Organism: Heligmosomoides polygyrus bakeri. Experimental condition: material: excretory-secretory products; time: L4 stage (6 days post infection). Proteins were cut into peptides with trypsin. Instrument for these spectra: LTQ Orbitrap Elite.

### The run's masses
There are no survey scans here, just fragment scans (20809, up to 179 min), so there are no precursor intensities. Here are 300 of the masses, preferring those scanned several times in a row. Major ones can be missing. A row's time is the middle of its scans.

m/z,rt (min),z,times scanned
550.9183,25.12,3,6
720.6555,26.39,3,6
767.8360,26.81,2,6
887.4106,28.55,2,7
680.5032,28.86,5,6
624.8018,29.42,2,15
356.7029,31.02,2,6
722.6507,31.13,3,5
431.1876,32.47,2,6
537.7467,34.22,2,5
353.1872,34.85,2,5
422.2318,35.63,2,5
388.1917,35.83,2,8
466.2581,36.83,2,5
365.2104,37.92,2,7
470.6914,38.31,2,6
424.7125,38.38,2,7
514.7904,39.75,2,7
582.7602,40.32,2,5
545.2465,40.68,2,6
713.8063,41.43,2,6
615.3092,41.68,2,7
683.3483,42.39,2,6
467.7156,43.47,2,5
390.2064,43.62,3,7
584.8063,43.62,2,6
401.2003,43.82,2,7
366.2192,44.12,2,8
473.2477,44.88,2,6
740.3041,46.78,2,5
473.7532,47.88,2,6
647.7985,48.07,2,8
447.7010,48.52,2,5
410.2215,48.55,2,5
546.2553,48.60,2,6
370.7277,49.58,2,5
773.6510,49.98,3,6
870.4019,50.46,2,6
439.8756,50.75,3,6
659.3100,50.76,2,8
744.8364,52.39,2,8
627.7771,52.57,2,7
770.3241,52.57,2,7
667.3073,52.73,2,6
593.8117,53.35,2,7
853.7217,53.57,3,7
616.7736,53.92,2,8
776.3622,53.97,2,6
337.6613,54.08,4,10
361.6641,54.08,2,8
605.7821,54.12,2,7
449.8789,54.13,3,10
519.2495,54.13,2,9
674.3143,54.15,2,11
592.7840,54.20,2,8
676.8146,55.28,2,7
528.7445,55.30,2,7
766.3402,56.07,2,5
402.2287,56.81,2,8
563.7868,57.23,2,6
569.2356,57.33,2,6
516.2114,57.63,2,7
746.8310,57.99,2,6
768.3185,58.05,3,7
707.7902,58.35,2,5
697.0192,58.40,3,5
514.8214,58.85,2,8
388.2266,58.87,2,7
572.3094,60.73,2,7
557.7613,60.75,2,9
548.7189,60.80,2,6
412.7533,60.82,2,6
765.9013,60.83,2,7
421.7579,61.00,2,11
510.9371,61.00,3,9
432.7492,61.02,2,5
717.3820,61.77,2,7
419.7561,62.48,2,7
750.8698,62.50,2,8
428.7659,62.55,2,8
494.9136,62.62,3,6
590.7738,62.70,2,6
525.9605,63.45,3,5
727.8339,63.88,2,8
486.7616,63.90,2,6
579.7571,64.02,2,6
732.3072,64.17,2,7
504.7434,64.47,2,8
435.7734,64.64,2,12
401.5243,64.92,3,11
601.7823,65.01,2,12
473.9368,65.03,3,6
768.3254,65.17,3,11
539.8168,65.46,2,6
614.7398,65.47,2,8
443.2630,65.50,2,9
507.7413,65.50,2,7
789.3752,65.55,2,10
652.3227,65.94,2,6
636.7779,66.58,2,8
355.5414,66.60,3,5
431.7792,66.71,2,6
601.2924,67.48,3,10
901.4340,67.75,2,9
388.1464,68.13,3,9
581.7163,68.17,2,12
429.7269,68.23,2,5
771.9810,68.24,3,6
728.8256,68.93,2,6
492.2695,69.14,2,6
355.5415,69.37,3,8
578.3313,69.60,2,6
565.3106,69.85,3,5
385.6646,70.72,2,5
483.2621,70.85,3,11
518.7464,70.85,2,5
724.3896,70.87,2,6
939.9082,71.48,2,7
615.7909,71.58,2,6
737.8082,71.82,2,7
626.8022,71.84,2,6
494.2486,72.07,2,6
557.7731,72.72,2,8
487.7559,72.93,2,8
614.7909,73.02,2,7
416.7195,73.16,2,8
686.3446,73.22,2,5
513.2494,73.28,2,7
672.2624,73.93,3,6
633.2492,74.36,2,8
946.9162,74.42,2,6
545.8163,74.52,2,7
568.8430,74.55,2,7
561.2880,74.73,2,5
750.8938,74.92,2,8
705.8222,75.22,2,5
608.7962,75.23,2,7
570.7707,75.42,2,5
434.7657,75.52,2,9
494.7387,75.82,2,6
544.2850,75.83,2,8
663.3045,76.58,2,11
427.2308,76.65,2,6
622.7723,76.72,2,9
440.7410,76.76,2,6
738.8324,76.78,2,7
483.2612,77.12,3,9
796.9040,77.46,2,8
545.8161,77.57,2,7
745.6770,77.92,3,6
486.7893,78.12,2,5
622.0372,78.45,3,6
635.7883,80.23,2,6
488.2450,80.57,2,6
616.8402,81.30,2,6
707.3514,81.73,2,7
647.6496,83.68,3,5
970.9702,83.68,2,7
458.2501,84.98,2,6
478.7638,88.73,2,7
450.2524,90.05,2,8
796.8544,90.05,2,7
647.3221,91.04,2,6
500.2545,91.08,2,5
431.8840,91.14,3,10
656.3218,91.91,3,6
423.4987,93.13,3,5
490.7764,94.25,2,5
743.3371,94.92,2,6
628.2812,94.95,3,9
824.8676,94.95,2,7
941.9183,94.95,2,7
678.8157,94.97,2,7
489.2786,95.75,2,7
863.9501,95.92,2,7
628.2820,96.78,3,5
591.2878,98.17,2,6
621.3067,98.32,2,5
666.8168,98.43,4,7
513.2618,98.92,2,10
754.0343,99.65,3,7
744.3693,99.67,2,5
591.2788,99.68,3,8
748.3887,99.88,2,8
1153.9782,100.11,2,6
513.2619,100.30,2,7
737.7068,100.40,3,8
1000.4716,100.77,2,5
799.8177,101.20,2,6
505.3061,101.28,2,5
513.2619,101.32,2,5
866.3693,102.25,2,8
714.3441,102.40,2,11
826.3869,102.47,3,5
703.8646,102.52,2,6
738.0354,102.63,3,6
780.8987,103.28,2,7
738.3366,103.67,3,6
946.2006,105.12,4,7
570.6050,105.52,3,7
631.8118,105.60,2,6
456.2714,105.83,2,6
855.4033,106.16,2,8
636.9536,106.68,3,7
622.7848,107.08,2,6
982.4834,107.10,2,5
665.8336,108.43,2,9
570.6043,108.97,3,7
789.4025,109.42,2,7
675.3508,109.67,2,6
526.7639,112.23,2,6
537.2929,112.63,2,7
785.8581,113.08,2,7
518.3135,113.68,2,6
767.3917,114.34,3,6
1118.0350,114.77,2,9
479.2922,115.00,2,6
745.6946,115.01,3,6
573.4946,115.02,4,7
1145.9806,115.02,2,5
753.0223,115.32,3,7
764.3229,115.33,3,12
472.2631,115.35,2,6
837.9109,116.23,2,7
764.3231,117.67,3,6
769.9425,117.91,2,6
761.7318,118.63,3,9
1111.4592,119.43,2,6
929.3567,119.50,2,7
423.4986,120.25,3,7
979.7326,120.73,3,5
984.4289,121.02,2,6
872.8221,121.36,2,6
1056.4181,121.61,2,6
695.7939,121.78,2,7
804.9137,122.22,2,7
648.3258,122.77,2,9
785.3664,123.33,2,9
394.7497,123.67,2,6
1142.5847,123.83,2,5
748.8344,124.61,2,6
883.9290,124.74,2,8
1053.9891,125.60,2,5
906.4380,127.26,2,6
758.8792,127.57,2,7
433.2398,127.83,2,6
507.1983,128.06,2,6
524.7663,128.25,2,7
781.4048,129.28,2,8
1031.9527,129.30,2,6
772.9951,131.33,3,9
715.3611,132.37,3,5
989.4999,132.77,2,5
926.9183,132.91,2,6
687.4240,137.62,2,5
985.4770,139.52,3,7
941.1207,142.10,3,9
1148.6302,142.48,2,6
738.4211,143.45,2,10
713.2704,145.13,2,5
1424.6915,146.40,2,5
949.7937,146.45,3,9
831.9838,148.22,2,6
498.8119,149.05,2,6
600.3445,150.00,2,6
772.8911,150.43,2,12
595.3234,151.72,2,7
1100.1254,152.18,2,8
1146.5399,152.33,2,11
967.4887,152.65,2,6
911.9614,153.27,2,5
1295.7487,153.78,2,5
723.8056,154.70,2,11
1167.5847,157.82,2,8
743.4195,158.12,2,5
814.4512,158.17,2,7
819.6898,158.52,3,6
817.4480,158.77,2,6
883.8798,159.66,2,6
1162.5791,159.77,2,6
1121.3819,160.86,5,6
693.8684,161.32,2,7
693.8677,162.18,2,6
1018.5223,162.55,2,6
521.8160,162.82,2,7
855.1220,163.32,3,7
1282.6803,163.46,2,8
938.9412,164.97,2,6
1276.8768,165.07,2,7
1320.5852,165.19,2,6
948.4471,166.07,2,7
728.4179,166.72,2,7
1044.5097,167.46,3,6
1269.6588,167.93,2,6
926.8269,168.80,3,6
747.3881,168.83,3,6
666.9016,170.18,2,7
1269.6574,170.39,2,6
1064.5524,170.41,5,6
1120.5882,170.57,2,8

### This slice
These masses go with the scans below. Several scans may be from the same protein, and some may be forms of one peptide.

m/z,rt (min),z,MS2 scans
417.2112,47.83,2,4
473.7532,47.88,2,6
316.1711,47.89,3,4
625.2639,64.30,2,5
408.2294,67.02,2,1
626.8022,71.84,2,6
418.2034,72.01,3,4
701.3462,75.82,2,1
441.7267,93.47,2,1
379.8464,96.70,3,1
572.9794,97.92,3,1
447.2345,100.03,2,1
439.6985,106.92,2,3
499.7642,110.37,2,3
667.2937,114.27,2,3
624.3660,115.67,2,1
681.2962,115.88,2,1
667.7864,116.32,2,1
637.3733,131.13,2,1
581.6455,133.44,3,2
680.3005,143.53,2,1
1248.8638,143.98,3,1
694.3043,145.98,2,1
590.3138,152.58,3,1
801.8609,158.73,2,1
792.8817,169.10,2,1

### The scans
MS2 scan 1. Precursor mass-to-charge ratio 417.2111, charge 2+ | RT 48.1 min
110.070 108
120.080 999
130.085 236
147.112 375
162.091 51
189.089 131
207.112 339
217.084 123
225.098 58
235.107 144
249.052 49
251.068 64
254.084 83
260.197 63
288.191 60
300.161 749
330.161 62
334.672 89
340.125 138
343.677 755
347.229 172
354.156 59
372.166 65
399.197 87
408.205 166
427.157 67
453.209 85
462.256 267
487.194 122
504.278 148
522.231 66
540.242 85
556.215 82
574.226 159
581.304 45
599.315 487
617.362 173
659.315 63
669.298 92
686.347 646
What each peak is: 147.11: y_1; 260.20: y_2; 347.23: y_3; 462.26: y_4; 599.32: y_5; 300.16: y_5++; 686.35: y_6; 343.68: y_6++; 235.11: b_2; 372.17: b_3; 487.19: b_4; 574.23: b_5; 130.09: y_1-NH3; 581.30: y_5-H2O; 334.67: y_6-H2O++; 354.16: b_3-H2O; 556.22: b_5-H2O; 669.30: b_6-H2O; 207.11: a_2; 408.21: p-H2O++; 225.10: internal SH; 340.13: internal SHD; 427.16: internal SHDS; 453.21: internal HDSL; 110.07: immonium H; 120.08: immonium F
Putative peptide: FSHDSLK
Match probability: 99%
Source protein: Salivary lipocalin (HPBE_LOCUS10162, A0A183FQW0)

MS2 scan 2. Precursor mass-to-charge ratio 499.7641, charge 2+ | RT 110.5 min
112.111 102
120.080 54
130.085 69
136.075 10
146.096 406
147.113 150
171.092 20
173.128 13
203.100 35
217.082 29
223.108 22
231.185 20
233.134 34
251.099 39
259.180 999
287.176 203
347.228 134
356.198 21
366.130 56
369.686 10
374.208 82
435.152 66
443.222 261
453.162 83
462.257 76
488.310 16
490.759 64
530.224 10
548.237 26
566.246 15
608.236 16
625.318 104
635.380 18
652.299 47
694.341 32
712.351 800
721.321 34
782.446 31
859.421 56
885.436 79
What each peak is: 147.11: y_1; 347.23: y_3; 462.26: y_4; 625.32: y_5; 712.35: y_6; 859.42: y_7; 287.18: b_2; 374.21: b_3; 652.30: b_5; 130.09: y_1-NH3; 694.34: y_6-H2O; 356.20: b_3-H2O; 721.32: b_6-H2O; 112.11: a_1; 259.18: a_2; 490.76: p-H2O++; 366.13: internal SYD; 453.16: internal SYDS; 120.08: immonium F; 136.08: immonium Y
Putative peptide: [+26.0157]-LFSYDSLK
Match probability: 60%
Source protein: a variant or close relative of Salivary lipocalin (HPBE_LOCUS10162, A0A183FQW0), if the peptide is right

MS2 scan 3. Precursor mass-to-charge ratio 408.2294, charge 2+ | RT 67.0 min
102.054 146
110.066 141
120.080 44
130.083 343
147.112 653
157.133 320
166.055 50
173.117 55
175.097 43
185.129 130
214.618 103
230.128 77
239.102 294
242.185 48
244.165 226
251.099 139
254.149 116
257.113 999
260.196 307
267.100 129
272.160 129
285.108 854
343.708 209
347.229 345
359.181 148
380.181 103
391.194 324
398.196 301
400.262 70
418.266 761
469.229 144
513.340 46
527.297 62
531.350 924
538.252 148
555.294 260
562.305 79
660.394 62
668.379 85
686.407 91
What each peak is: 147.11: y_1; 260.20: y_2; 347.23: y_3; 418.27: y_4; 531.35: y_5; 660.39: y_6; 285.11: b_2; 398.20: b_3; 469.23: b_4; 242.19: y_2-H2O; 513.34: y_5-H2O; 267.10: b_2-H2O; 380.18: b_3-H2O; 538.25: b_5-H2O; 257.11: a_2; 157.13: internal LA-CO; 185.13: internal LA; 254.15: internal LAS-H2O; 272.16: internal LAS; 102.05: immonium E
Putative peptide: [+26.0157]-EELASLK
Match probability: 65%
Competing matches: [+26.0157]-EELASIK, probability 20%
These differ only by I and L, which have the same mass.
Source protein: Salivary lipocalin (HPBE_LOCUS10162, A0A183FQW0)

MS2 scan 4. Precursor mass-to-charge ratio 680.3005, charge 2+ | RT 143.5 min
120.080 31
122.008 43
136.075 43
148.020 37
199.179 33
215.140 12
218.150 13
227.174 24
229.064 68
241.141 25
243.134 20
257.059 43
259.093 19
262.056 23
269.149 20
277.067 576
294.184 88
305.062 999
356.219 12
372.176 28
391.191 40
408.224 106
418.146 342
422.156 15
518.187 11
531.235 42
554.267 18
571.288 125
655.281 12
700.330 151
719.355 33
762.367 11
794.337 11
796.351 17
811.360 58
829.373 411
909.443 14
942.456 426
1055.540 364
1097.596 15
What each peak is: 294.18: y_2; 408.22: y_3; 571.29: y_4; 700.33: y_5; 829.37: y_6; 942.46: y_7; 1055.54: y_8; 305.06: b_2; 418.15: b_3; 531.24: b_4; 811.36: y_6-H2O; 277.07: a_2; 199.18: internal LL-CO; 215.14: internal EL-CO; 227.17: internal LL; 243.13: internal EL; 259.09: internal EE; 356.22: internal ELL; 372.18: internal LEE; 422.16: internal EEY; 120.08: immonium F; 136.08: immonium Y
Putative peptide: [+26.0157]-C[+45.9877]ELLEEYNFK
Match probability: 90%
Source protein: a variant or close relative of Salivary lipocalin (HPBE_LOCUS10162, A0A183FQW0)

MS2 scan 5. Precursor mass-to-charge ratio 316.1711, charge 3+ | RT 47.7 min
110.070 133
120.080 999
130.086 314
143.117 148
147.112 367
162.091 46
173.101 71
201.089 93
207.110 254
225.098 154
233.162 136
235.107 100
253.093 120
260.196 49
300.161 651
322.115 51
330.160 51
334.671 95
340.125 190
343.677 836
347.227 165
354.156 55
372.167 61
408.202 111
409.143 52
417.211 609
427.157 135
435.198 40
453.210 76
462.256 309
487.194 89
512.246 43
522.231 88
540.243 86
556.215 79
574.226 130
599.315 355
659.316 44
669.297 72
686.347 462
Compared with scan 1, the neutral mass is about 113.08 Da heavier. The peaks in common include scan 1's y_1, y_2, y_3, y_4, y_5, y_5++, y_6 and y_6++.
What each peak is: 147.11: y_1; 260.20: y_2; 347.23: y_3; 462.26: y_4; 599.32: y_5; 300.16: y_5++; 686.35: y_6; 343.68: y_6++; 417.21: y_7++; 130.09: y_1-NH3; 334.67: y_6-H2O++; 408.20: y_7-H2O++; 669.30: b_6-H2O; 233.16: a_2; 225.10: internal SH; 235.11: internal FS; 253.09: internal HD; 322.12: internal SHD-H2O; 340.13: internal SHD; 354.16: internal FSH-H2O; 372.17: internal FSH; 427.16: internal SHDS; 453.21: internal HDSL; 487.19: internal FSHD; 110.07: immonium H; 120.08: immonium F
Putative peptide: LFSHDSLK
Match probability: 99%
Source protein: Salivary lipocalin (HPBE_LOCUS10162, A0A183FQW0)

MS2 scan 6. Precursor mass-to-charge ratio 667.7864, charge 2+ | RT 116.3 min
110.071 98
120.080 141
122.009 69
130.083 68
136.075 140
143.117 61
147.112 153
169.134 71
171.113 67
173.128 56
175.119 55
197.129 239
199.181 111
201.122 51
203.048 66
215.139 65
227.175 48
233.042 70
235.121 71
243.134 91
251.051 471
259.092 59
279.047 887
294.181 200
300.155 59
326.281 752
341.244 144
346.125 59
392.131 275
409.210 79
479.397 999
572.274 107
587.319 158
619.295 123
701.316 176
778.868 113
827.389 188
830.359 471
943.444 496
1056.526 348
What each peak is: 147.11: y_1; 294.18: y_2; 409.21: y_3; 572.27: y_4; 701.32: y_5; 830.36: y_6; 943.44: y_7; 1056.53: y_8; 279.05: b_2; 392.13: b_3; 122.01: a_1; 251.05: a_2; 199.18: internal LL-CO; 215.14: internal EL-CO; 227.18: internal LL; 243.13: internal EL; 259.09: internal EE; 120.08: immonium F; 136.08: immonium Y
Putative peptide: C[+45.9877]ELLEEYN[+0.9840]FK
Match probability: 99%
Source protein: a variant or close relative of Salivary lipocalin (HPBE_LOCUS10162, A0A183FQW0)

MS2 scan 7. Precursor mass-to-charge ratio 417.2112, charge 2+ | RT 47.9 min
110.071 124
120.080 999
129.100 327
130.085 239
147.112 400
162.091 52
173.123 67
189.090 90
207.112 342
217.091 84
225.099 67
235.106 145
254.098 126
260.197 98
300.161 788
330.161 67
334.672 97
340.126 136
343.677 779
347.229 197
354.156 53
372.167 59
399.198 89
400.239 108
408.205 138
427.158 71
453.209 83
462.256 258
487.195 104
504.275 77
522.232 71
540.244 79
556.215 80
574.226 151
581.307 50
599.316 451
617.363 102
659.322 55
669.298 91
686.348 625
The same precursor as scan 1 and at about the same time. Recurring here: that scan's y_1, y_2, y_3, y_4, y_5, y_5++, y_6 and y_6++.
What each peak is: 147.11: y_1; 260.20: y_2; 347.23: y_3; 462.26: y_4; 599.32: y_5; 300.16: y_5++; 686.35: y_6; 343.68: y_6++; 235.11: b_2; 372.17: b_3; 487.20: b_4; 574.23: b_5; 130.09: y_1-NH3; 581.31: y_5-H2O; 334.67: y_6-H2O++; 354.16: b_3-H2O; 556.22: b_5-H2O; 669.30: b_6-H2O; 207.11: a_2; 408.21: p-H2O++; 225.10: internal SH; 340.13: internal SHD; 427.16: internal SHDS; 453.21: internal HDSL; 110.07: immonium H; 120.08: immonium F
Putative peptide: FSHDSLK
Match probability: 99%
Source protein: Salivary lipocalin (HPBE_LOCUS10162, A0A183FQW0)

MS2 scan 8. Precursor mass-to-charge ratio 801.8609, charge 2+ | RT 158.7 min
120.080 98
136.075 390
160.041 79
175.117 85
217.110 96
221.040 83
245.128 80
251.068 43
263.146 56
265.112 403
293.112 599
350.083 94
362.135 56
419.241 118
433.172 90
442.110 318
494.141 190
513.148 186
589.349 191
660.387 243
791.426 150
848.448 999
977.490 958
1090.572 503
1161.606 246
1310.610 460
What each peak is: 175.12: y_1; 419.24: y_3; 589.35: y_5; 660.39: y_6; 791.43: y_7; 848.45: y_8; 977.49: y_9; 1090.57: y_10; 1161.61: y_11; 1310.61: y_12; 293.11: b_2; 442.11: b_3; 513.15: b_4; 221.04: internal C[+45.9877]A; 350.08: internal EC[+45.9877]A; 136.08: immonium Y
Putative peptide: YEC[+45.9877]ALEGMAGLMIR
Match probability: 99%
Source protein: Salivary lipocalin (HPBE_LOCUS10162, A0A183FQW0)

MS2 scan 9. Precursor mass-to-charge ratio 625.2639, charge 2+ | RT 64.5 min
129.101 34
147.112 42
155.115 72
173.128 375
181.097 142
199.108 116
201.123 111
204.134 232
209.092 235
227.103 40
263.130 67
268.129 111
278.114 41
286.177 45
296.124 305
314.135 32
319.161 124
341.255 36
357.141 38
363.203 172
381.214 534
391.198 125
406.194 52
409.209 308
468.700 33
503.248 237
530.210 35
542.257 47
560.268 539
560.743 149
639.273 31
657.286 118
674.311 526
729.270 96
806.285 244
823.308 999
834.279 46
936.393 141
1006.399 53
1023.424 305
What each peak is: 147.11: y_1; 204.13: y_2; 319.16: y_3; 406.19: y_4; 503.25: y_5; 560.27: y_6; 674.31: y_7; 823.31: y_8; 936.39: y_9; 468.70: y_9++; 1023.42: y_10; 560.74: y_11++; 227.10: b_2; 314.14: b_3; 129.10: y_1-H2O; 542.26: y_6-H2O; 657.29: y_7-NH3; 806.29: y_8-NH3; 1006.40: y_10-NH3; 209.09: b_2-H2O; 296.12: b_3-H2O; 409.21: b_4-H2O; 729.27: b_7-H2O; 199.11: a_2; 173.13: internal SL-CO; 201.12: internal SL; 357.14: internal GPSD
Putative peptide: EPSLC[+45.9877]NGPSDGK
Match probability: 99%
Source protein: Salivary lipocalin (HPBE_LOCUS10162, A0A183FQW0)

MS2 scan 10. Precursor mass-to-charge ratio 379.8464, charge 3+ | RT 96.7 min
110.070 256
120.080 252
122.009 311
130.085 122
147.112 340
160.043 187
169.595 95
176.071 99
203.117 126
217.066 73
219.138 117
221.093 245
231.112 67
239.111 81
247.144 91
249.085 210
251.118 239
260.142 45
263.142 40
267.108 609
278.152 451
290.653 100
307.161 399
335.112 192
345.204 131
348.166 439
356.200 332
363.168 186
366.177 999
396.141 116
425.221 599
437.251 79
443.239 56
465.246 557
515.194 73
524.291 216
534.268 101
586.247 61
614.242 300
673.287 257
What each peak is: 147.11: y_1; 278.15: y_2; 425.22: y_3; 524.29: y_4; 673.29: y_5; 267.11: b_2; 366.18: b_3; 465.25: b_4; 614.24: b_5; 130.09: y_1-NH3; 260.14: y_2-H2O; 348.17: b_3-H2O; 239.11: a_2; 437.25: a_4; 586.25: a_5; 247.14: internal VF; 396.14: internal C[+45.9877]VF; 110.07: immonium H; 120.08: immonium F
Putative peptide: HEVVC[+45.9877]VFMK
Match probability: 99%
Source protein: Salivary lipocalin (HPBE_LOCUS10162, A0A183FQW0)

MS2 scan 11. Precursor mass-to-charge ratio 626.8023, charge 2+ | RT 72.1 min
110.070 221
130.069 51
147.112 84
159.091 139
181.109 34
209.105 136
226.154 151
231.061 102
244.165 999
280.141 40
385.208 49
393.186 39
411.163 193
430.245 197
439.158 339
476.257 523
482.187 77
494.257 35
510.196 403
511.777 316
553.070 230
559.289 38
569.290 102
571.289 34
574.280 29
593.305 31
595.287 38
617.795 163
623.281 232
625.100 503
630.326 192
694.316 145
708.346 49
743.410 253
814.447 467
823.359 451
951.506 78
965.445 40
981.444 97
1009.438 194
What each peak is: 147.11: y_1; 244.17: y_2; 430.25: y_3; 559.29: y_4; 630.33: y_5; 743.41: y_6; 814.45: y_7; 951.51: y_8; 476.26: y_8++; 511.78: y_9++; 569.29: y_10++; 231.06: b_2; 439.16: b_4; 510.20: b_5; 623.28: b_6; 694.32: b_7; 823.36: b_8; 1009.44: b_9; 226.15: y_2-H2O; 411.16: a_4; 595.29: a_6; 981.44: a_9; 617.80: p-H2O++; 181.11: internal AH-CO; 209.11: internal AH; 280.14: internal AHA; 385.21: internal AIAE; 110.07: immonium H; 159.09: immonium W
Putative peptide: DDAHAIAEWPK
Match probability: 99%
Source protein: a variant or close relative of Salivary lipocalin (HPBE_LOCUS10162, A0A183FQW0)

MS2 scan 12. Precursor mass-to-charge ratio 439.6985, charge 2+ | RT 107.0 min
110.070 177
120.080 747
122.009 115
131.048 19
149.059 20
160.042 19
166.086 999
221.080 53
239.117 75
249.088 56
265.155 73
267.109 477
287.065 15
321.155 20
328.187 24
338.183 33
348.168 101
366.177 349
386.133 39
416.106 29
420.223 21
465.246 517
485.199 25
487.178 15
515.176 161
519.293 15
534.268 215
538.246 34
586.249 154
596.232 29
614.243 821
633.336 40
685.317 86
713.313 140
Compared with scan 10, the neutral mass is about 259.13 Da lighter. Shared peaks include that scan's b_2, b_3, b_4 and b_5. Moved by the same mass: that scan's y_3 to 166.09 (y_1 here), y_4 to 265.16 (y_2 here).
What each peak is: 166.09: y_1; 265.16: y_2; 267.11: b_2; 366.18: b_3; 465.25: b_4; 614.24: b_5; 713.31: b_6; 348.17: b_3-H2O; 596.23: b_5-H2O; 239.12: a_2; 338.18: a_3; 586.25: a_5; 685.32: a_6; 328.19: internal EVV; 110.07: immonium H; 120.08: immonium F
Putative peptide: HEVVC[+45.9877]VF
Match probability: 98%
Source protein: Salivary lipocalin (HPBE_LOCUS10162, A0A183FQW0)

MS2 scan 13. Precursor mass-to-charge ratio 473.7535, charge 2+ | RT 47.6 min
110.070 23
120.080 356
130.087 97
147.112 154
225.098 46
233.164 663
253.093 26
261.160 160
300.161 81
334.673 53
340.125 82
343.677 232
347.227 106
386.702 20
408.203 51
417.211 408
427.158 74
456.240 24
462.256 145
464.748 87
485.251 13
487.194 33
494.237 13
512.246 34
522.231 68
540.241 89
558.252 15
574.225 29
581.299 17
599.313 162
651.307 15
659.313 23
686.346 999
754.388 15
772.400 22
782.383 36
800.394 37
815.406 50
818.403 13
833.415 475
The same neutral mass as scan 5, at another charge and at about the same time. Shared peaks include scan 5's y_1, y_3, y_4, y_5, y_5++, y_6, y_6++ and y_7++.
What each peak is: 147.11: y_1; 347.23: y_3; 462.26: y_4; 599.31: y_5; 300.16: y_5++; 686.35: y_6; 343.68: y_6++; 833.42: y_7; 417.21: y_7++; 261.16: b_2; 485.25: b_4; 800.39: b_7; 130.09: y_1-NH3; 581.30: y_5-H2O; 334.67: y_6-H2O++; 815.41: y_7-H2O; 408.20: y_7-H2O++; 782.38: b_7-H2O; 233.16: a_2; 772.40: a_7; 464.75: p-H2O++; 225.10: internal SH; 253.09: internal HD; 340.13: internal SHD; 427.16: internal SHDS; 487.19: internal FSHD; 110.07: immonium H; 120.08: immonium F
Putative peptide: LFSHDSLK
Match probability: 99%
Source protein: Salivary lipocalin (HPBE_LOCUS10162, A0A183FQW0)

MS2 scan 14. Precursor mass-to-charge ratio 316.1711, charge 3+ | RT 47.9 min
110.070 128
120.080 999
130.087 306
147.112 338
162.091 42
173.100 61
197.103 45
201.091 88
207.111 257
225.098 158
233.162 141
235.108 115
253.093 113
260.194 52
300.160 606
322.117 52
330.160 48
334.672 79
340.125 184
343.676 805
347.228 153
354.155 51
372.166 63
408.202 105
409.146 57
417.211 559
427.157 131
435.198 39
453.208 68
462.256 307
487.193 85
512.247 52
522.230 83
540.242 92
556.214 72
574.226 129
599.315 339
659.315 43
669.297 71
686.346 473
Same precursor as scan 5 and at about the same time. Shared peaks include scan 5's y_2, y_3, y_4, y_5, y_5++, y_6, y_6++ and y_7++.
What each peak is: 147.11: y_1; 260.19: y_2; 347.23: y_3; 462.26: y_4; 599.32: y_5; 300.16: y_5++; 686.35: y_6; 343.68: y_6++; 417.21: y_7++; 130.09: y_1-NH3; 334.67: y_6-H2O++; 408.20: y_7-H2O++; 669.30: b_6-H2O; 233.16: a_2; 197.10: internal SH-CO; 207.11: internal FS-CO; 225.10: internal SH; 235.11: internal FS; 253.09: internal HD; 340.13: internal SHD; 354.16: internal FSH-H2O; 372.17: internal FSH; 427.16: internal SHDS; 453.21: internal HDSL; 487.19: internal FSHD; 110.07: immonium H; 120.08: immonium F
Putative peptide: LFSHDSLK
Match probability: 99%
Source protein: Salivary lipocalin (HPBE_LOCUS10162, A0A183FQW0)

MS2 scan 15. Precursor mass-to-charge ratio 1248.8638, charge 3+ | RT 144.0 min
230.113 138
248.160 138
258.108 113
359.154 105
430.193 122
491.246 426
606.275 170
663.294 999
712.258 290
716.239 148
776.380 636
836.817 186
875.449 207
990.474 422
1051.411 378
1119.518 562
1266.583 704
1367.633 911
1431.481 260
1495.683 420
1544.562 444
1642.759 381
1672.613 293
What each peak is: 248.16: y_2; 491.25: y_5; 606.28: y_6; 663.29: y_7; 776.38: y_8; 875.45: y_9; 990.47: y_10; 1119.52: y_11; 1266.58: y_12; 1367.63: y_13; 1495.68: y_14; 1642.76: y_15; 712.26: b_5; 1431.48: b_12; 716.24: b_12++; 1544.56: b_13; 1672.61: b_14; 836.82: b_14++; 1051.41: b_18++; 230.11: internal TQ; 258.11: internal QE; 359.15: internal TQE; 430.19: internal ATQE
Putative peptide: YC[+45.9877]NERPEGC[+45.9877]GETLQATQEFQTFEDVLGDGGETK isolated at M+1
Match probability: 99%
Source protein: Zinc metalloproteinase (HPBE_LOCUS17248, A0A183G6D0)

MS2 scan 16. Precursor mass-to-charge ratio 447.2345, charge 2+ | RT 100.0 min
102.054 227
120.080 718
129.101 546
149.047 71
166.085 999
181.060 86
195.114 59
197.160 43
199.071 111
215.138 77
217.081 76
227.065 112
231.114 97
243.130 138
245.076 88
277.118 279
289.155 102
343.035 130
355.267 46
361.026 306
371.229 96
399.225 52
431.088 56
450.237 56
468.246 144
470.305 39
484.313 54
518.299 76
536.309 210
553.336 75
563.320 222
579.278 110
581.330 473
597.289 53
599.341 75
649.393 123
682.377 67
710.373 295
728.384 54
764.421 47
What each peak is: 166.09: y_1; 536.31: y_4; 649.39: y_5; 764.42: y_6; 245.08: b_2; 599.34: b_5; 728.38: b_6; 277.12: y_2-H2O; 518.30: y_4-H2O; 227.07: b_2-H2O; 468.25: b_4-H2O; 581.33: b_5-H2O; 710.37: b_6-H2O; 102.05: a_1; 217.08: a_2; 371.23: internal KLE; 484.31: internal LKLE; 120.08: immonium F
Putative peptide: EDLKLEF
Match probability: 99%
Source protein: Salivary lipocalin (HPBE_LOCUS10162, A0A183FQW0)

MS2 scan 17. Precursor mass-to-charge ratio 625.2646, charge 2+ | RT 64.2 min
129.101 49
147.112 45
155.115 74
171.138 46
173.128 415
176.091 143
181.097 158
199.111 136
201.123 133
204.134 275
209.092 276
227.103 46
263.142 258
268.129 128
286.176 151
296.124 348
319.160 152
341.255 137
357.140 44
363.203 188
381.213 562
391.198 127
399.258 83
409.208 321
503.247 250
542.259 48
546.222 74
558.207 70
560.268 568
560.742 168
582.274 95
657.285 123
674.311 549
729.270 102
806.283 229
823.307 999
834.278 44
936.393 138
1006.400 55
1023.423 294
Same precursor as scan 9 and at about the same time. Recurring here: scan 9's y_3, y_5, y_6, y_7, y_8, y_9, y_10 and y_11++.
What each peak is: 147.11: y_1; 204.13: y_2; 319.16: y_3; 503.25: y_5; 560.27: y_6; 674.31: y_7; 823.31: y_8; 936.39: y_9; 1023.42: y_10; 560.74: y_11++; 227.10: b_2; 129.10: y_1-H2O; 542.26: y_6-H2O; 657.29: y_7-NH3; 806.28: y_8-NH3; 1006.40: y_10-NH3; 209.09: b_2-H2O; 296.12: b_3-H2O; 409.21: b_4-H2O; 558.21: b_5-H2O; 729.27: b_7-H2O; 199.11: a_2; 173.13: internal SL-CO; 201.12: internal SL; 357.14: internal GPSD
Putative peptide: EPSLC[+45.9877]NGPSDGK
Match probability: 99%
Source protein: Salivary lipocalin (HPBE_LOCUS10162, A0A183FQW0)

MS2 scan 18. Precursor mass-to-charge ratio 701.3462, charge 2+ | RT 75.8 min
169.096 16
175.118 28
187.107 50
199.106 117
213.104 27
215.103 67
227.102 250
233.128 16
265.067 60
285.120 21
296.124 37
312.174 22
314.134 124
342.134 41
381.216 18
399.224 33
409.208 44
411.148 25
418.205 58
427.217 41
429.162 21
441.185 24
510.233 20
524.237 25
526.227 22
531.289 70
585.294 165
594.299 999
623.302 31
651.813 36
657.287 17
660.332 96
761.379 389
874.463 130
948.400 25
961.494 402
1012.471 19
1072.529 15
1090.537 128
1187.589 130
What each peak is: 175.12: y_1; 418.21: y_3; 531.29: y_4; 660.33: y_5; 761.38: y_6; 874.46: y_7; 961.49: y_8; 1090.54: y_9; 1187.59: y_10; 594.30: y_10++; 651.81: y_11++; 215.10: b_2; 1072.53: y_9-H2O; 585.29: y_10-H2O++; 623.30: b_6-H2O; 187.11: a_2; 199.11: internal PE-CO; 227.10: internal PE; 296.12: internal PES-H2O; 314.13: internal PES; 427.22: internal PESI; 429.16: internal DPES
Putative peptide: VDPESITEINER
Match probability: 99%
Source protein: Zinc metalloproteinase (HPBE_LOCUS17248, A0A183G6D0)

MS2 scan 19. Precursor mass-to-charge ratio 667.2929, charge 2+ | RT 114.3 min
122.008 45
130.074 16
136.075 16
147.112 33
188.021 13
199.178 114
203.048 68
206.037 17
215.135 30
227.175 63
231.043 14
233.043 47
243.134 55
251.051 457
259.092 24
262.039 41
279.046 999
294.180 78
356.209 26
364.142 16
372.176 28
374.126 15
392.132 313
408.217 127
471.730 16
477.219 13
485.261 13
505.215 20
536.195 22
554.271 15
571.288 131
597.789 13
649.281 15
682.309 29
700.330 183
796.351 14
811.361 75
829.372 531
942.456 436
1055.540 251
Compared with scan 6, this peptide measures about 0.99 Da lighter. Shared peaks include scan 6's b_2, b_3, y_1 and y_2. Shifted by that mass: scan 6's y_4 to 571.29, y_5 to 700.33, y_6 to 829.37, y_7 to 942.46, y_8 to 1055.54.
What each peak is: 147.11: y_1; 294.18: y_2; 571.29: y_4; 700.33: y_5; 829.37: y_6; 942.46: y_7; 471.73: y_7++; 1055.54: y_8; 279.05: b_2; 392.13: b_3; 505.22: b_4; 811.36: y_6-H2O; 122.01: a_1; 251.05: a_2; 477.22: a_4; 199.18: internal LL-CO; 227.18: internal LL; 243.13: internal EL; 259.09: internal EE; 372.18: internal LEE; 485.26: internal ELLE; 536.20: internal EEYN; 136.08: immonium Y
Putative peptide: C[+45.9877]ELLEEYNFK
Match probability: 99%
Source protein: a variant or close relative of Salivary lipocalin (HPBE_LOCUS10162, A0A183FQW0)

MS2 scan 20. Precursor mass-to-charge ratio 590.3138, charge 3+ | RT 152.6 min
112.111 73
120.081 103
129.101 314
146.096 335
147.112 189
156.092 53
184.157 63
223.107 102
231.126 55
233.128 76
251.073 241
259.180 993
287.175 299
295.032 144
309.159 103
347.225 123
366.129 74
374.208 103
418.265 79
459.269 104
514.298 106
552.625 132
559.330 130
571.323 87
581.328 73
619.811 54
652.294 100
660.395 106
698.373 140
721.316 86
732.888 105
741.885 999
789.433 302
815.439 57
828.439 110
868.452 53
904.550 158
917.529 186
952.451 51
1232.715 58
What each peak is: 147.11: y_1; 347.23: y_3; 418.27: y_4; 660.40: y_6; 789.43: y_7; 917.53: y_8; 459.27: y_8++; 559.33: y_10++; 698.37: y_12++; 741.89: y_13++; 287.18: b_2; 374.21: b_3; 652.29: b_5; 129.10: y_1-H2O; 732.89: y_13-H2O++; 721.32: b_6-H2O; 112.11: a_1; 259.18: a_2; 366.13: internal SYD; 120.08: immonium F
Putative peptide: [+26.0157]-LFSYDSLKEELASLK
Match probability: 70%
Source protein: a variant or close relative of Salivary lipocalin (HPBE_LOCUS10162, A0A183FQW0), if the peptide is right

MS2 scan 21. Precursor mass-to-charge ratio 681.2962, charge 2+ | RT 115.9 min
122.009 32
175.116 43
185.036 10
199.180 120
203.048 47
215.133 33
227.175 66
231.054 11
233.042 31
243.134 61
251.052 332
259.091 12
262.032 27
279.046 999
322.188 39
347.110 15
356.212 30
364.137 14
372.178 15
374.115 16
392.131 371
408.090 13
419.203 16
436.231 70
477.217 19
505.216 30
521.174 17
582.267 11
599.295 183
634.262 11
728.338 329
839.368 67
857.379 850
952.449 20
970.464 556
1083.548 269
What each peak is: 322.19: y_2; 436.23: y_3; 599.30: y_4; 728.34: y_5; 857.38: y_6; 970.46: y_7; 1083.55: y_8; 279.05: b_2; 392.13: b_3; 505.22: b_4; 634.26: b_5; 419.20: y_3-NH3; 582.27: y_4-NH3; 839.37: y_6-H2O; 952.45: y_7-H2O; 477.22: y_7-NH3++; 122.01: a_1; 251.05: a_2; 364.14: a_3; 199.18: internal LL-CO; 227.18: internal LL; 243.13: internal EL; 259.09: internal EE; 372.18: internal LEE
Putative peptide: C[+45.9877]ELLEEYNFR
Match probability: 99%
Source protein: Salivary lipocalin (HPBE_LOCUS10162, A0A183FQW0)

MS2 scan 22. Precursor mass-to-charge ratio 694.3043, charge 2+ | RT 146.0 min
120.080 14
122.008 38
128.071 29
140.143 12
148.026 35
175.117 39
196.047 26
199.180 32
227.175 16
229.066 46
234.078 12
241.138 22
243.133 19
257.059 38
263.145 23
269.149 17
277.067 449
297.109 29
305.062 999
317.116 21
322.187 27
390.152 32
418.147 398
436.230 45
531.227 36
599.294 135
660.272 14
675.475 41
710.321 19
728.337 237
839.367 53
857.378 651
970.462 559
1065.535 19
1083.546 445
Relative to scan 21, this peptide measures about 26.02 Da heavier. The peaks in common include scan 21's y_2, y_3, y_4, y_5, y_6, y_7 and y_8. Moved by the same mass: scan 21's b_2 to 305.06, b_3 to 418.15, b_4 to 531.23, b_5 to 660.27.
What each peak is: 175.12: y_1; 322.19: y_2; 436.23: y_3; 599.29: y_4; 728.34: y_5; 857.38: y_6; 970.46: y_7; 1083.55: y_8; 305.06: b_2; 418.15: b_3; 531.23: b_4; 660.27: b_5; 710.32: y_5-H2O; 839.37: y_6-H2O; 1065.54: y_8-H2O; 148.03: a_1; 277.07: a_2; 390.15: a_3; 199.18: internal LL-CO; 227.18: internal LL; 243.13: internal EL; 120.08: immonium F
Putative peptide: [+26.0157]-C[+45.9877]ELLEEYNFR
Match probability: 85%
Source protein: Salivary lipocalin (HPBE_LOCUS10162, A0A183FQW0)

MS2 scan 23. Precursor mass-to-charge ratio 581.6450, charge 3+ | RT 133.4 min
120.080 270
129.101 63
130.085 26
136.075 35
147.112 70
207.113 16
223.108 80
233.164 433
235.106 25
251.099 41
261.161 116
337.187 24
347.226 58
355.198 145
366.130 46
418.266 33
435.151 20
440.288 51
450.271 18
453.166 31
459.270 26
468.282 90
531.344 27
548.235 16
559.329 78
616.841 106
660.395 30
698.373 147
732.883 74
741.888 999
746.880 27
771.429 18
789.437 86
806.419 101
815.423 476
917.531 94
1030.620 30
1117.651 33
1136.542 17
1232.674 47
What each peak is: 147.11: y_1; 347.23: y_3; 418.27: y_4; 531.34: y_5; 660.40: y_6; 789.44: y_7; 917.53: y_8; 459.27: y_8++; 1030.62: y_9; 1117.65: y_10; 559.33: y_10++; 1232.67: y_11; 616.84: y_11++; 698.37: y_12++; 741.89: y_13++; 815.42: y_14++; 261.16: b_2; 129.10: y_1-H2O; 130.09: y_1-NH3; 771.43: y_7-H2O; 732.88: y_13-H2O++; 806.42: y_14-H2O++; 233.16: a_2; 366.13: internal SYD; 120.08: immonium F; 136.08: immonium Y
Putative peptide: LFSYDSLKEELASLK
Match probability: 99%
Source protein: a variant or close relative of Salivary lipocalin (HPBE_LOCUS10162, A0A183FQW0)

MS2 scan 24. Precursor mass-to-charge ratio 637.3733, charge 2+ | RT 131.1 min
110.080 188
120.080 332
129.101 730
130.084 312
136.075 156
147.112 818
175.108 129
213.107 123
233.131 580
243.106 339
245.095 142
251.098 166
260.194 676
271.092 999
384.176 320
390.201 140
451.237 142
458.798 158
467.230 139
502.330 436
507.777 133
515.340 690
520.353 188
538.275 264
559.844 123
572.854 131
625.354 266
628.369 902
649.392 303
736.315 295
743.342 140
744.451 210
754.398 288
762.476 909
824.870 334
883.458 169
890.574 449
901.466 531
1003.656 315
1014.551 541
What each peak is: 147.11: y_1; 260.19: y_2; 520.35: y_4; 649.39: y_5; 762.48: y_6; 890.57: y_7; 1003.66: y_8; 502.33: y_8++; 559.84: y_9++; 271.09: b_2; 384.18: b_3; 625.35: b_5; 754.40: b_6; 901.47: b_7; 451.24: b_7++; 1014.55: b_8; 507.78: b_8++; 129.10: y_1-H2O; 130.08: y_1-NH3; 883.46: b_7-H2O; 628.37: p-H2O++; 390.20: internal LEF; 120.08: immonium F
Putative peptide: [+26.0157]-EDLKLEFLLK
Match probability: 90%
Source protein: Salivary lipocalin (HPBE_LOCUS10162, A0A183FQW0)

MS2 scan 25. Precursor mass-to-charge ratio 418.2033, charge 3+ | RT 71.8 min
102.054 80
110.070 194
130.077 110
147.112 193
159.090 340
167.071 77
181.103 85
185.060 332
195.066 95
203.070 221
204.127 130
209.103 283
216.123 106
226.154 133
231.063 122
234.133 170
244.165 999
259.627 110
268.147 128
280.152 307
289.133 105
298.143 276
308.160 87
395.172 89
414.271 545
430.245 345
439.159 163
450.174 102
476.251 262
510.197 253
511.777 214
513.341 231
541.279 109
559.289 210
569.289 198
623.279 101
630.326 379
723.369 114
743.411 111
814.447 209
Same neutral mass as scan 11, in a different charge state and at about the same time. The peaks in common include that scan's y_3, y_4, y_5, y_6, y_7, y_8++, y_9++ and y_10++.
What each peak is: 147.11: y_1; 244.17: y_2; 430.25: y_3; 559.29: y_4; 280.15: y_4++; 630.33: y_5; 743.41: y_6; 814.45: y_7; 476.25: y_8++; 511.78: y_9++; 569.29: y_10++; 231.06: b_2; 439.16: b_4; 510.20: b_5; 623.28: b_6; 226.15: y_2-H2O; 541.28: y_4-H2O; 203.07: a_2; 209.10: internal AH; 102.05: immonium E; 110.07: immonium H; 159.09: immonium W
Putative peptide: DDAHAIAEWPK
Match probability: 99%
Source protein: a variant or close relative of Salivary lipocalin (HPBE_LOCUS10162, A0A183FQW0)

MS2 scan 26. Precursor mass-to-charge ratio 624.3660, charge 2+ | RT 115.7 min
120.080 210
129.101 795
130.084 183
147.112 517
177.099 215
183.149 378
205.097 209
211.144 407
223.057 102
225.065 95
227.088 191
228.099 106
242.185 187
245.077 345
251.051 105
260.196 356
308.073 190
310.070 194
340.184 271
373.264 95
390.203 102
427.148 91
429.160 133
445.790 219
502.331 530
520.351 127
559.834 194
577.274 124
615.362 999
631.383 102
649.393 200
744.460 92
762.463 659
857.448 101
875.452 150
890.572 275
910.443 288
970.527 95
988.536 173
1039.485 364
Against scan 24, the neutral mass is about 26.01 Da lighter. Shared peaks include that scan's y_1, y_2, y_4, y_5, y_7 and y_8++. Moved by the same mass: that scan's b_2 to 245.08, b_7 to 875.45, b_8 to 988.54.
What each peak is: 147.11: y_1; 260.20: y_2; 520.35: y_4; 649.39: y_5; 890.57: y_7; 445.79: y_7++; 502.33: y_8++; 245.08: b_2; 875.45: b_7; 988.54: b_8; 129.10: y_1-H2O; 130.08: y_1-NH3; 242.19: y_2-H2O; 631.38: y_5-H2O; 744.46: y_6-H2O; 857.45: b_7-H2O; 970.53: b_8-H2O; 615.36: p-H2O++; 390.20: internal LEF; 120.08: immonium F
Putative peptide: EDLKLEFLLK
Match probability: 99%
Source protein: Salivary lipocalin (HPBE_LOCUS10162, A0A183FQW0)

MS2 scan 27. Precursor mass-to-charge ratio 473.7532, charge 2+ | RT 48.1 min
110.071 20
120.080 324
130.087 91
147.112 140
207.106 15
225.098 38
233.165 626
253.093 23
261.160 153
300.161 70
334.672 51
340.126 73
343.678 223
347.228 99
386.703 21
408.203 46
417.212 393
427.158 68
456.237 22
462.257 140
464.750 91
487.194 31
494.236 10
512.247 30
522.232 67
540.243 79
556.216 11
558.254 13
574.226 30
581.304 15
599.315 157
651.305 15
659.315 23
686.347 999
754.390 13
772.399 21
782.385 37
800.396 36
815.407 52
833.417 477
The same neutral mass as scan 5, in a different charge state and at about the same time. Shared peaks include scan 5's y_1, y_3, y_4, y_5, y_5++, y_6, y_6++ and y_7++.
What each peak is: 147.11: y_1; 347.23: y_3; 462.26: y_4; 599.32: y_5; 300.16: y_5++; 686.35: y_6; 343.68: y_6++; 833.42: y_7; 417.21: y_7++; 261.16: b_2; 800.40: b_7; 130.09: y_1-NH3; 581.30: y_5-H2O; 334.67: y_6-H2O++; 815.41: y_7-H2O; 408.20: y_7-H2O++; 782.39: b_7-H2O; 233.17: a_2; 772.40: a_7; 464.75: p-H2O++; 225.10: internal SH; 253.09: internal HD; 340.13: internal SHD; 427.16: internal SHDS; 487.19: internal FSHD; 110.07: immonium H; 120.08: immonium F
Putative peptide: LFSHDSLK
Match probability: 99%
Source protein: Salivary lipocalin (HPBE_LOCUS10162, A0A183FQW0)

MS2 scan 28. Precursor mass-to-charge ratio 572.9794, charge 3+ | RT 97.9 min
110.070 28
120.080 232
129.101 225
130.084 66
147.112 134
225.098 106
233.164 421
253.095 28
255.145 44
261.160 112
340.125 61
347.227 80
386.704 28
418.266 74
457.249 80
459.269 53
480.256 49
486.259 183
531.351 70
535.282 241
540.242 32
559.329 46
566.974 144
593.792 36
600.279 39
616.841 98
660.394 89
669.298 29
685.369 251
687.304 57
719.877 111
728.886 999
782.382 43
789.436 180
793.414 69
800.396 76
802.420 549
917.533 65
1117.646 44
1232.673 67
Against scan 13, this peptide measures about 770.42 Da heavier. Shared peaks include that scan's b_2, b_7, y_1 and y_3. Shifted by that mass, divided by the ion's charge: that scan's y_4 to 1232.67 (y_11 here), y_5++ to 685.37 (y_12++ here), y_6++ to 728.89 (y_13++ here), y_7++ to 802.42 (y_14++ here).
What each peak is: 147.11: y_1; 347.23: y_3; 418.27: y_4; 531.35: y_5; 660.39: y_6; 789.44: y_7; 917.53: y_8; 459.27: y_8++; 1117.65: y_10; 559.33: y_10++; 1232.67: y_11; 616.84: y_11++; 685.37: y_12++; 457.25: y_12+++; 728.89: y_13++; 486.26: y_13+++; 802.42: y_14++; 535.28: y_14+++; 261.16: b_2; 600.28: b_5; 687.30: b_6; 800.40: b_7; 593.79: b_10++; 129.10: y_1-H2O; 130.08: y_1-NH3; 719.88: y_13-H2O++; 793.41: y_14-H2O++; 669.30: b_6-H2O; 782.38: b_7-H2O; 233.16: a_2; 566.97: p-H2O+++; 225.10: internal SH; 253.10: internal HD; 340.13: internal SHD; 110.07: immonium H; 120.08: immonium F
Putative peptide: LFSHDSLKEELASLK
Match probability: 80%
Competing matches: LFSHDSLKEELASIK, probability 20%
These differ only by I and L, which have the same mass.
Source protein: Salivary lipocalin (HPBE_LOCUS10162, A0A183FQW0)

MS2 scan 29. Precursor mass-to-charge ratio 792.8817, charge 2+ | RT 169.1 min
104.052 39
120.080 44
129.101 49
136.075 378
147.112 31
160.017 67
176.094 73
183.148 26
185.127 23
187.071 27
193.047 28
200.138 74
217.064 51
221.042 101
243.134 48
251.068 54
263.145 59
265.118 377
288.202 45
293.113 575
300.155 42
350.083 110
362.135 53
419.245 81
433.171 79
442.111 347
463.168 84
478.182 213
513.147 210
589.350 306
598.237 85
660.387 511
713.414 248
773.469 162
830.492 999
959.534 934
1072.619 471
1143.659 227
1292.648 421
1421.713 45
What each peak is: 288.20: y_2; 419.25: y_3; 589.35: y_5; 660.39: y_6; 773.47: y_7; 830.49: y_8; 959.53: y_9; 1072.62: y_10; 1143.66: y_11; 1292.65: y_12; 293.11: b_2; 442.11: b_3; 513.15: b_4; 265.12: a_2; 185.13: internal AL; 187.07: internal EG; 193.05: internal C[+45.9877]A-CO; 221.04: internal C[+45.9877]A; 243.13: internal LE; 300.16: internal LEG; 350.08: internal EC[+45.9877]A; 463.17: internal EC[+45.9877]AL; 104.05: immonium M; 136.08: immonium Y
Putative peptide: YEC[+45.9877]ALEGIAGLMIR
Match probability: 99%
Source protein: a variant or close relative of Salivary lipocalin (HPBE_LOCUS10162, A0A183FQW0)

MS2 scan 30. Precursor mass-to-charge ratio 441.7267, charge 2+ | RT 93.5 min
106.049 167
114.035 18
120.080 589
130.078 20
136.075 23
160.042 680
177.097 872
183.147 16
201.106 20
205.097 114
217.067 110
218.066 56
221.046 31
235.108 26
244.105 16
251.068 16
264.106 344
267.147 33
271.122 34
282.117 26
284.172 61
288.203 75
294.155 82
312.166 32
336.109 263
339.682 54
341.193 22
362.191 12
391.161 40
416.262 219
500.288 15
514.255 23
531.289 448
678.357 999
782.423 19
What each peak is: 288.20: y_2; 416.26: y_3; 531.29: y_4; 678.36: y_5; 339.68: y_5++; 205.10: b_2; 391.16: internal FDQ; 120.08: immonium F
Putative peptide: GFFDQIR
Match probability: 95%
Source protein: Zinc metalloproteinase (HPBE_LOCUS17248, A0A183G6D0)

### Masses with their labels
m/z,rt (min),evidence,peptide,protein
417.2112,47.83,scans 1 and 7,FSHDSLK,Salivary lipocalin (A0A183FQW0)
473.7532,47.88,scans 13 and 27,LFSHDSLK,Salivary lipocalin (A0A183FQW0)
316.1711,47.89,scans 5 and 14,LFSHDSLK,Salivary lipocalin (A0A183FQW0)
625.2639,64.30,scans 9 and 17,EPSLC[+45.9877]NGPSDGK,Salivary lipocalin (A0A183FQW0)
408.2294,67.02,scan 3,[+26.0157]-EELASLK (I or L uncertain),Salivary lipocalin (A0A183FQW0)
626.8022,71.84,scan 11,DDAHAIAEWPK,a variant or close relative of Salivary lipocalin (A0A183FQW0)
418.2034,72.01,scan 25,DDAHAIAEWPK,a variant or close relative of Salivary lipocalin (A0A183FQW0)
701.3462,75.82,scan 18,VDPESITEINER,Zinc metalloproteinase (A0A183G6D0)
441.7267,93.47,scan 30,GFFDQIR,Zinc metalloproteinase (A0A183G6D0)
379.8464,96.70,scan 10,HEVVC[+45.9877]VFMK,Salivary lipocalin (A0A183FQW0)
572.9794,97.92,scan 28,LFSHDSLKEELASLK (I or L uncertain),Salivary lipocalin (A0A183FQW0)
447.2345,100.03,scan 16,EDLKLEF,Salivary lipocalin (A0A183FQW0)
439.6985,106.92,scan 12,HEVVC[+45.9877]VF,Salivary lipocalin (A0A183FQW0)
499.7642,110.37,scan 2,[+26.0157]-LFSYDSLK (uncertain),"a variant or close relative of Salivary lipocalin (A0A183FQW0), if the peptide is right"
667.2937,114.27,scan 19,C[+45.9877]ELLEEYNFK,a variant or close relative of Salivary lipocalin (A0A183FQW0)
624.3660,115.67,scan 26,EDLKLEFLLK,Salivary lipocalin (A0A183FQW0)
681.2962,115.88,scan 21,C[+45.9877]ELLEEYNFR,Salivary lipocalin (A0A183FQW0)
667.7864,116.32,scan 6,C[+45.9877]ELLEEYN[+0.9840]FK,a variant or close relative of Salivary lipocalin (A0A183FQW0)
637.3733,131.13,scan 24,[+26.0157]-EDLKLEFLLK,Salivary lipocalin (A0A183FQW0)
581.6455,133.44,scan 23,LFSYDSLKEELASLK,a variant or close relative of Salivary lipocalin (A0A183FQW0)
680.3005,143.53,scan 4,[+26.0157]-C[+45.9877]ELLEEYNFK,a variant or close relative of Salivary lipocalin (A0A183FQW0)
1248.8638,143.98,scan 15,YC[+45.9877]NERPEGC[+45.9877]GETLQATQEFQTFEDVLGDGGETK isolated at M+1,Zinc metalloproteinase (A0A183G6D0)
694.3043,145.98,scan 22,[+26.0157]-C[+45.9877]ELLEEYNFR,Salivary lipocalin (A0A183FQW0)
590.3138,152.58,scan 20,[+26.0157]-LFSYDSLKEELASLK (uncertain),"a variant or close relative of Salivary lipocalin (A0A183FQW0), if the peptide is right"
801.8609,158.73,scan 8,YEC[+45.9877]ALEGMAGLMIR,Salivary lipocalin (A0A183FQW0)
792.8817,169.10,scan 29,YEC[+45.9877]ALEGIAGLMIR,a variant or close relative of Salivary lipocalin (A0A183FQW0)

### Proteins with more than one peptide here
- Scans 1, 3, 4, 5, 6, 7, 8, 9, 10, 11, 12, 13, 14, 16, 17, 19, 21, 22, 23, 24, 25, 26, 27, 28 and 29: 15 peptides of Salivary lipocalin (HPBE_LOCUS10162, A0A183FQW0) or of its close relatives. Scans 2 and 20 may belong here too.
- Scans 15, 18 and 30: 3 peptides of Zinc metalloproteinase (HPBE_LOCUS17248, A0A183G6D0). These scans cover residues 17-23, 78-89 and 407-439 of its 567 residues.